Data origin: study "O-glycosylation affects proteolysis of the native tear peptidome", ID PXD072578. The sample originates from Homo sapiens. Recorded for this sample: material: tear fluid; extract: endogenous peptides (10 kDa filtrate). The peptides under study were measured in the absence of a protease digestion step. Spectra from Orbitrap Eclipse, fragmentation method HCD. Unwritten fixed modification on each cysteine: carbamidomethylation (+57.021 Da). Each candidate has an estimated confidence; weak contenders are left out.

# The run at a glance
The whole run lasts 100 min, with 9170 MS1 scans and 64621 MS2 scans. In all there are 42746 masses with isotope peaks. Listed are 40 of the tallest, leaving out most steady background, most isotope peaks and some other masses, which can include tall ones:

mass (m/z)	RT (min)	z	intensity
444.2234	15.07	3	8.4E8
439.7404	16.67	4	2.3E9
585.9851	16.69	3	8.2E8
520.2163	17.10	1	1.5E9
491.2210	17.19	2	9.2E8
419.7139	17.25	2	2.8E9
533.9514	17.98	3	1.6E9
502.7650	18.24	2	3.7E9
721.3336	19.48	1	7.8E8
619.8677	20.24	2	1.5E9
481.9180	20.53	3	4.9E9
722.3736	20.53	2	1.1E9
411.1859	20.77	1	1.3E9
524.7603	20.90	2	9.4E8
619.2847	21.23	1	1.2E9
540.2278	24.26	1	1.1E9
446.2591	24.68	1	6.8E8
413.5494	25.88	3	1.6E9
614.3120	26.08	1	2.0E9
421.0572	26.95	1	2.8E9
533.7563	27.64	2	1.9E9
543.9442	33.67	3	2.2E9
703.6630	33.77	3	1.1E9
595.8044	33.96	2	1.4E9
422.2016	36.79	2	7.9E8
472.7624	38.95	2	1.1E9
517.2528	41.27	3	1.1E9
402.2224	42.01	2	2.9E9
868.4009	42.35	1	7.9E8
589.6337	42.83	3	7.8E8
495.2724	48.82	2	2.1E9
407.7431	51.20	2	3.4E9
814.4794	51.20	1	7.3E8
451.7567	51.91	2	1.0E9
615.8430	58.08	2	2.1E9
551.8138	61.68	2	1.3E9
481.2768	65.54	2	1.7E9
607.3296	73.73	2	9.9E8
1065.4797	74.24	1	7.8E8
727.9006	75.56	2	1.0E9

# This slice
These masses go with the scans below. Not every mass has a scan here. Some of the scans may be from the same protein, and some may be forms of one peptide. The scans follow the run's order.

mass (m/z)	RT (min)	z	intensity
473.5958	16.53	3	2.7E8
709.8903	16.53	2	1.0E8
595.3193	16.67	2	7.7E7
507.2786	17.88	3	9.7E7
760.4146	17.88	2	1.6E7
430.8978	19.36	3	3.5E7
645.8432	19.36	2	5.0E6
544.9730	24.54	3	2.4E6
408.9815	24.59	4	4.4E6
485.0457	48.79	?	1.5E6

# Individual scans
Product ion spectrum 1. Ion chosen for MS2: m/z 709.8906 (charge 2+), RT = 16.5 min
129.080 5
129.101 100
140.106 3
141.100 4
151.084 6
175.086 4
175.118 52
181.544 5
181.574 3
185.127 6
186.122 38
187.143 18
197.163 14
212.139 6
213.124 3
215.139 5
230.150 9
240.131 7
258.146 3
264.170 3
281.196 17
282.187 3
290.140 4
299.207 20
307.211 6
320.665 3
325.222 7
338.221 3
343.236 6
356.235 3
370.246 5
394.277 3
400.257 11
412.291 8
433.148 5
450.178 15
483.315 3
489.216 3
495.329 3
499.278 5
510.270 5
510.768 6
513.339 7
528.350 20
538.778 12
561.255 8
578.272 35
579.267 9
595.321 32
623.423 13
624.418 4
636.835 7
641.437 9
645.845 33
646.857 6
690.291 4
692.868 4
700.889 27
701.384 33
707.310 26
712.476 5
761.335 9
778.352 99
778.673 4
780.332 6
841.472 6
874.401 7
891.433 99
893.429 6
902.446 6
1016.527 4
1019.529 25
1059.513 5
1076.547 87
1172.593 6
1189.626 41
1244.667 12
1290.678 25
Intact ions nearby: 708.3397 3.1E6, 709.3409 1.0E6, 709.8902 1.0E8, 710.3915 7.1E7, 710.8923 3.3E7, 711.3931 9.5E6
Assigned peaks:
175.118	y1 +R
290.140	y2 +D
450.178	y3 +C
578.272	y4 +K
707.310	y5 +E
778.352	y6 +A
891.433	y7 +I
1019.529	y8 +K
510.270	y8 2+
1076.547	y9 +G
538.778	y9 2+
1189.626	y10 +L
595.321	y10 2+
1290.678	y11 +T
645.845	y11 2+
230.150	b2 +KT
343.236	b3 +L
400.257	b4 +G
528.350	b5 +K
641.437	b6 +I
712.476	b7 +A
1244.667	b11
433.148	y3-NH3
561.255	y4-NH3
690.291	y5-NH3
761.335	y6-NH3
874.401	y7-NH3
1059.513	y9-NH3
1172.593	y10-NH3
636.835	y11-H2O 2+
212.139	b2-H2O
213.124	b2-NH3
325.222	b3-H2O
623.423	b6-H2O
624.418	b6-NH3
700.889	precursor-H2O 2+
701.384	precursor-NH3 2+
185.127	int IA
186.122	int GK
187.143	int TL-CO
215.139	int TL
258.146	int EK
299.207	int LGK
370.246	int GKIA
412.291	int LGKI
489.216	int AEKC
510.768	y8 2+ isotope
Match: KTLGKIAEKCDR - 0.99
Protein: Secretoglobin family 1D member 1 (SCGB1D1, O95968)

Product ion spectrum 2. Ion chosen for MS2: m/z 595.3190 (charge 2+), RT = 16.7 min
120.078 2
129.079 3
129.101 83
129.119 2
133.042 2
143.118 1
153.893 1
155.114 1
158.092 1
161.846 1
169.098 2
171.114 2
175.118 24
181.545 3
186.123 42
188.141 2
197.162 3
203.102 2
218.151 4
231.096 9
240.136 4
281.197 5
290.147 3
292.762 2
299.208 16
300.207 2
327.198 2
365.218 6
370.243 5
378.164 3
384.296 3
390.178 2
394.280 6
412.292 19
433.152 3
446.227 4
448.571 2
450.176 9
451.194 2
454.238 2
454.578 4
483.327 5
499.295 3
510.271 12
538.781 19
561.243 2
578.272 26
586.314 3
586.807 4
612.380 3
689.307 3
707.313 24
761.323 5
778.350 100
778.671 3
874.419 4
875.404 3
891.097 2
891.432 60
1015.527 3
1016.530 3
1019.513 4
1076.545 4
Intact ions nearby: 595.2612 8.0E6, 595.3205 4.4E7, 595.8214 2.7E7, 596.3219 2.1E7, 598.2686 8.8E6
Compared with scan 1, this peptide measures about 229.14 Da lighter. The peaks in common include scan 1's y4, y5, y6, y7, y8, y8 2+, y9 and y9 2+. Moved by the same mass: that scan's b4 to 171.114 (b2 here), b5 to 299.208 (b3 here), b6 to 412.292 (b4 here), b7 to 483.327 (b5 here), b11 to 1015.527 (b9 here).
Assigned peaks:
175.118	y1 +R
290.147	y2 +D
450.176	y3 +C
578.272	y4 +K
707.313	y5 +E
778.350	y6 +A
891.432	y7 +I
446.227	y7 2+
1019.513	y8 +K
510.271	y8 2+
1076.545	y9 +G
538.781	y9 2+
171.114	b2 +LG
299.208	b3 +K
412.292	b4 +I
483.327	b5 +A
612.380	b6 +E
1015.527	b9 +KCD
158.092	y1-NH3
433.152	y3-NH3
561.243	y4-NH3
689.307	y5-H2O
761.323	y6-NH3
874.419	y7-NH3
281.197	b3-H2O
394.280	b4-H2O
143.118	a2
384.296	a4
586.314	precursor-H2O 2+
586.807	precursor-NH3 2+
186.123	int GK
370.243	int GKIA
133.042	immonium C(cam)
1016.530	b9 isotope
Match: LGKIAEKCDR - 0.99
Protein: Secretoglobin family 1D member 1 (SCGB1D1, O95968)

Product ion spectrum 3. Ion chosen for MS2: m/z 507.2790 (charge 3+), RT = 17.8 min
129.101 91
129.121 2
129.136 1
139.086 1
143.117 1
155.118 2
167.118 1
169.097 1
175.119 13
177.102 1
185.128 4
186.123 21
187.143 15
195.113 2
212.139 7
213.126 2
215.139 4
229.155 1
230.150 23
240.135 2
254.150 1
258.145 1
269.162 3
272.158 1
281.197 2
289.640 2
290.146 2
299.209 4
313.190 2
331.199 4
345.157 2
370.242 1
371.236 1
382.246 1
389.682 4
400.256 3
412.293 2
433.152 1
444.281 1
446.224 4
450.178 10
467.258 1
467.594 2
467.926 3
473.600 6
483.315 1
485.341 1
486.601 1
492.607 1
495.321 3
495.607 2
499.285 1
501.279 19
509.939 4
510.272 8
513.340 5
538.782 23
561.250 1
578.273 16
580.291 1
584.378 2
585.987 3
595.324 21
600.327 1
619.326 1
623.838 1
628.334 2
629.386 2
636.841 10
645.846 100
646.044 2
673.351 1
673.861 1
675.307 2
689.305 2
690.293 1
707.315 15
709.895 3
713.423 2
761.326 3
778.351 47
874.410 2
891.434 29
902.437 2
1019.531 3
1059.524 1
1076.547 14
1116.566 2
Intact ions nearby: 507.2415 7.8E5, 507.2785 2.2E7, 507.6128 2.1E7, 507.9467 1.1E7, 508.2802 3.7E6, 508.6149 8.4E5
Against scan 1, this peptide measures about 101.05 Da heavier. Recurring here: scan 1's y6, y7, y8, y8 2+, y9, y9 2+, y10 2+ and y11 2+. Moved by the same mass: scan 1's b2 to 331.199 (b3 here), b3 to 444.281 (b4 here).
Assigned peaks:
175.119	y1 +R
290.146	y2 +D
450.178	y3 +C
578.273	y4 +K
289.640	y4 2+
707.315	y5 +E
778.351	y6 +A
389.682	y6 2+
891.434	y7 +I
446.224	y7 2+
1019.531	y8 +K
510.272	y8 2+
1076.547	y9 +G
538.782	y9 2+
595.324	y10 2+ +L
645.846	y11 2+ +T
709.895	y12 2+ +K
473.600	y12 3+
230.150	b2 +TK
331.199	b3 +T
444.281	b4 +L
673.351	b12 2+
433.152	y3-NH3
561.250	y4-NH3
689.305	y5-H2O
690.293	y5-NH3
345.157	y5-H2O 2+
761.326	y6-NH3
874.410	y7-NH3
1059.524	y9-NH3
636.841	y11-H2O 2+
212.139	b2-H2O
213.126	b2-NH3
313.190	b3-H2O
501.279	precursor-H2O 3+
185.128	int IA
186.123	int GK
187.143	int TL-CO
215.139	int TL
240.135	int EK-H2O
254.150	int TLG-H2O
258.145	int EK
272.158	int TLG
299.209	int LGK
400.256	int KTLG
412.293	int LGKI
Match: TKTLGKIAEKCDR - 0.99
Protein: Secretoglobin family 1D member 1 (SCGB1D1, O95968)

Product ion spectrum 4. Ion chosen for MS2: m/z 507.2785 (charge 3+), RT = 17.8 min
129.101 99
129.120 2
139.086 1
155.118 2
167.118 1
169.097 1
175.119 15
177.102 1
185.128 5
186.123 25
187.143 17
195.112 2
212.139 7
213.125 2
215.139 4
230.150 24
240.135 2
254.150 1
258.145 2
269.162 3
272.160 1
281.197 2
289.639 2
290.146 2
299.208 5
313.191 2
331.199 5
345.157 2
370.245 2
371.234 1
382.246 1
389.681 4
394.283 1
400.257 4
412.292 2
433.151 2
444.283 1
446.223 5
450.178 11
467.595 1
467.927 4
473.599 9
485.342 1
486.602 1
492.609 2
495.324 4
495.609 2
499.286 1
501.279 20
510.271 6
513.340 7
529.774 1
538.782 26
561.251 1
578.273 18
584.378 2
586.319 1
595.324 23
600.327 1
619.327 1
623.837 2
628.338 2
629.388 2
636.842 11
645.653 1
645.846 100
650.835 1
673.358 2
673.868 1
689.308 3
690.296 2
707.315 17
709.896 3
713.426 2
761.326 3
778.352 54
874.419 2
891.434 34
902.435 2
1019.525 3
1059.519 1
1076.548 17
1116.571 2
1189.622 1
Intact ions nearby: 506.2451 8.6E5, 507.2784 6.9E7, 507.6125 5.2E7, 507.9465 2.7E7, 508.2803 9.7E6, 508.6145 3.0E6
Same precursor as scan 3 and at about the same time. Recurring here: that scan's y8, y8 2+, y9, y9 2+, y10 2+, y11 2+, y12 2+ and y12 3+.
Assigned peaks:
175.119	y1 +R
290.146	y2 +D
450.178	y3 +C
578.273	y4 +K
289.639	y4 2+
707.315	y5 +E
778.352	y6 +A
389.681	y6 2+
891.434	y7 +I
446.223	y7 2+
1019.525	y8 +K
510.271	y8 2+
1076.548	y9 +G
538.782	y9 2+
1189.622	y10 +L
595.324	y10 2+
645.846	y11 2+ +T
709.896	y12 2+ +K
473.599	y12 3+
230.150	b2 +TK
331.199	b3 +T
444.283	b4 +L
629.388	b6 +GK
673.358	b12 2+
433.151	y3-NH3
561.251	y4-NH3
689.308	y5-H2O
690.296	y5-NH3
345.157	y5-H2O 2+
761.326	y6-NH3
874.419	y7-NH3
1059.519	y9-NH3
529.774	y9-H2O 2+
586.319	y10-H2O 2+
636.842	y11-H2O 2+
212.139	b2-H2O
213.125	b2-NH3
313.191	b3-H2O
501.279	precursor-H2O 3+
185.128	int IA
186.123	int GK
187.143	int TL-CO
215.139	int TL
240.135	int EK-H2O
254.150	int TLG-H2O
258.145	int EK
272.160	int TLG
299.208	int LGK
370.245	int GKIA
400.257	int KTLG
412.292	int LGKI
Match: TKTLGKIAEKCDR - 0.99
Protein: Secretoglobin family 1D member 1 (SCGB1D1, O95968)

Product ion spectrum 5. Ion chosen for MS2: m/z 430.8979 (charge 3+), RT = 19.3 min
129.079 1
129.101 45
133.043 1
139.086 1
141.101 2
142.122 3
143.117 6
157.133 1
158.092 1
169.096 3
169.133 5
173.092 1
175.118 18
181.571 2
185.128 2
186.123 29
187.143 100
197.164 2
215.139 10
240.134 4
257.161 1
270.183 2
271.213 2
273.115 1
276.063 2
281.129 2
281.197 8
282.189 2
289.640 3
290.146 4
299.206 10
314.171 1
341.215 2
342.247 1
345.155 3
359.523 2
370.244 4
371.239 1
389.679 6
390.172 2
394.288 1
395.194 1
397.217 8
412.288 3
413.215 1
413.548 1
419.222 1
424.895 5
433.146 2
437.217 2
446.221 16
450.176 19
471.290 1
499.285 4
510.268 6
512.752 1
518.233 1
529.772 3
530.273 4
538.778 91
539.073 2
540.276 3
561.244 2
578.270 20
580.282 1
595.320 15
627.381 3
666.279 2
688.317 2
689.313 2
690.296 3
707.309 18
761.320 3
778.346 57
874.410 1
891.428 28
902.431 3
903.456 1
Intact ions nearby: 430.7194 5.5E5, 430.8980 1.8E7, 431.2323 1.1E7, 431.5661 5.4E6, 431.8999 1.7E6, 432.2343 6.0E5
Compared with scan 2, this peptide measures about 101.05 Da heavier. Recurring here: scan 2's y3, y4, y5, y6, y7, y7 2+, y8 2+ and y9 2+.
Assigned peaks:
175.118	y1 +R
290.146	y2 +D
450.176	y3 +C
578.270	y4 +K
289.640	y4 2+
707.309	y5 +E
778.346	y6 +A
389.679	y6 2+
891.428	y7 +I
446.221	y7 2+
510.268	y8 2+ +K
538.778	y9 2+ +G
359.523	y9 3+
595.320	y10 2+ +L
397.217	y10 3+
215.139	b2 +TL
158.092	y1-NH3
273.115	y2-NH3
433.146	y3-NH3
561.244	y4-NH3
281.129	y4-NH3 2+
345.155	y5-H2O 2+
761.320	y6-NH3
874.410	y7-NH3
437.217	y7-H2O 2+
529.772	y9-H2O 2+
187.143	a2
424.895	precursor-H2O 3+
157.133	int IA-CO
185.128	int IA
186.123	int GK
276.063	int CD
299.206	int LGK
314.171	int IAE
370.244	int GKIA
412.288	int LGKI
133.043	immonium C(cam)
530.273	y9-H2O 2+ isotope
Match: TLGKIAEKCDR - 0.99
Protein: Secretoglobin family 1D member 1 (SCGB1D1, O95968)

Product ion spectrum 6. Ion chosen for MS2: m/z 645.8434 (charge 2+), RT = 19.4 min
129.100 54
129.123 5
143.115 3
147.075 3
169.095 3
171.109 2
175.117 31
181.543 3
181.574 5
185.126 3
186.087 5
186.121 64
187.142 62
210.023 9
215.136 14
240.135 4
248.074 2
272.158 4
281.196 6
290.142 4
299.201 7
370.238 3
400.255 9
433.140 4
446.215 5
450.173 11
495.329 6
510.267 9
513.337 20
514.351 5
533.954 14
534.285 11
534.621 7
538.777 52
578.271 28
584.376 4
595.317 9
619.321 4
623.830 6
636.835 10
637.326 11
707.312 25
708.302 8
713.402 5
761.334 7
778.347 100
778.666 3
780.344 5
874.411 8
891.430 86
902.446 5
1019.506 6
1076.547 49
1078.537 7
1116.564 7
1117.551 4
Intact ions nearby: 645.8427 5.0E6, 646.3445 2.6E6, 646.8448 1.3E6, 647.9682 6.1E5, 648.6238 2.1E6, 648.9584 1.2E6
The same neutral mass as scan 5, in a different charge state and at about the same time. The peaks in common include scan 5's y4, y5, y6, y7, y7 2+, y8 2+, y9 2+ and y10 2+.
Assigned peaks:
175.117	y1 +R
290.142	y2 +D
450.173	y3 +C
578.271	y4 +K
707.312	y5 +E
778.347	y6 +A
891.430	y7 +I
446.215	y7 2+
510.267	y8 2+ +K
1076.547	y9 +G
538.777	y9 2+
595.317	y10 2+ +L
215.136	b2 +TL
272.158	b3 +G
400.255	b4 +K
513.337	b5 +I
584.376	b6 +A
713.402	b7 +E
1116.564	b10 +KCD
433.140	y3-NH3
761.334	y6-NH3
874.411	y7-NH3
495.329	b5-H2O
187.142	a2
636.835	precursor-H2O 2+
637.326	precursor-NH3 2+
185.126	int IA
186.121	int GK
Match: TLGKIAEKCDR - 0.99
Protein: Secretoglobin family 1D member 1 (SCGB1D1, O95968)

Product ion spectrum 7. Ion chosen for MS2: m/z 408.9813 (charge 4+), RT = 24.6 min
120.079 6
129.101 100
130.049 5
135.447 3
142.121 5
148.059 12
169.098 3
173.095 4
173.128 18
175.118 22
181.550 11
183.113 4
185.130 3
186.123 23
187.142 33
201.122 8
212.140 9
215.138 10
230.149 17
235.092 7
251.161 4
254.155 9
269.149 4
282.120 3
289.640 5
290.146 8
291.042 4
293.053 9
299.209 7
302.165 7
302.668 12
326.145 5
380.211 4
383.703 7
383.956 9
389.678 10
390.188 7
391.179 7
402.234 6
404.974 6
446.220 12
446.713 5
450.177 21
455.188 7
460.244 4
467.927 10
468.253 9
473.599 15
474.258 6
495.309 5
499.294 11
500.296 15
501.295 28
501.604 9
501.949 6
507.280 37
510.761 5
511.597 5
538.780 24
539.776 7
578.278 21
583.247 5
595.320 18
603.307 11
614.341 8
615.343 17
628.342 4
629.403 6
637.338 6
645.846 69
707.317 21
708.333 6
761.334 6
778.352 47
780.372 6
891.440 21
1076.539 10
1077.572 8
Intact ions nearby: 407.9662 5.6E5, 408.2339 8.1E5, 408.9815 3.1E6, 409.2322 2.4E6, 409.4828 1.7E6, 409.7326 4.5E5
Relative to scan 3, the neutral mass is about 113.08 Da heavier. The peaks in common include that scan's y6 2+, y7, y7 2+, y9, y9 2+, y10 2+, y11 2+ and y12 3+.
Assigned peaks:
175.118	y1 +R
290.146	y2 +D
450.177	y3 +C
578.278	y4 +K
289.640	y4 2+
707.317	y5 +E
778.352	y6 +A
389.678	y6 2+
891.440	y7 +I
446.220	y7 2+
1076.539	y9 +GK
538.780	y9 2+
595.320	y10 2+ +L
645.846	y11 2+ +T
473.599	y12 3+ +K
507.280	y13 3+ +T
215.138	b2 +IT
761.334	y6-NH3
637.338	y11-NH3 2+
187.142	a2
185.130	int IA
186.123	int GK
212.140	int TK-H2O
230.149	int TK
299.209	int LGK
Match: ITKTLGKIAEKCDR - 0.99
Protein: Secretoglobin family 1D member 1 (SCGB1D1, O95968)

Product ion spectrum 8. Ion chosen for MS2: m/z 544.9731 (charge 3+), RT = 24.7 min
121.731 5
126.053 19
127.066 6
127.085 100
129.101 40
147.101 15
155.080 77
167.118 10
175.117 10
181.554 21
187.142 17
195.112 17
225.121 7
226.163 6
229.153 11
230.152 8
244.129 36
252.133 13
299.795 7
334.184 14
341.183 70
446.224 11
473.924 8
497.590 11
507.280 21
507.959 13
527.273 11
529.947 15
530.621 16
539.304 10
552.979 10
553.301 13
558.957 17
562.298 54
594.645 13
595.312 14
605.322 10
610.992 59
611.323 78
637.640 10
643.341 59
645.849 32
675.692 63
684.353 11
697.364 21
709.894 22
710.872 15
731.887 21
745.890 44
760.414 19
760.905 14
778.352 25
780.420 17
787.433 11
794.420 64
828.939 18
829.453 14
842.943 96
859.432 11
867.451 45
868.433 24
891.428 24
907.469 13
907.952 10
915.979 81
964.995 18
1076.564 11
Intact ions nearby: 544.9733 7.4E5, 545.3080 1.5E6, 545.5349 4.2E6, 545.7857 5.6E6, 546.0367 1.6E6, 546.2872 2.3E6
The same neutral mass as scan 7, at another charge and at about the same time. The peaks in common include that scan's y1, y6, y7, y7 2+, y10 2+, y11 2+ and y13 3+.
Assigned peaks:
175.117	y1 +R
778.352	y6
891.428	y7 +I
446.224	y7 2+
1076.564	y9 +GK
595.312	y10 2+ +L
645.849	y11 2+ +T
709.894	y12 2+ +K
760.414	y13 2+ +T
507.280	y13 3+
187.142	a2
539.304	precursor-NH3 3+
Match: ITKTLGKIAEKCDR - 0.90
Protein: Secretoglobin family 1D member 1 (SCGB1D1, O95968)

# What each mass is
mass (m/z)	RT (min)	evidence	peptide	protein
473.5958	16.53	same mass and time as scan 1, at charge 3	KTLGKIAEKCDR	SCGB1D1
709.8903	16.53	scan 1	KTLGKIAEKCDR	SCGB1D1
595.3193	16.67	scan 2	LGKIAEKCDR	SCGB1D1
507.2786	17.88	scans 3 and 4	TKTLGKIAEKCDR	SCGB1D1
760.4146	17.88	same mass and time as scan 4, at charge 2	TKTLGKIAEKCDR	SCGB1D1
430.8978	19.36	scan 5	TLGKIAEKCDR	SCGB1D1
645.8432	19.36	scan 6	TLGKIAEKCDR	SCGB1D1
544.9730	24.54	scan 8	ITKTLGKIAEKCDR	SCGB1D1
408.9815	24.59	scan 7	ITKTLGKIAEKCDR	SCGB1D1
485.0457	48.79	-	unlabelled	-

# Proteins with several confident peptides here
- Scans 1, 2, 3, 4, 5, 6, 7 and 8: 5 peptides of Secretoglobin family 1D member 1 (SCGB1D1, O95968). These scans cover residues 77-90 of its 90 residues.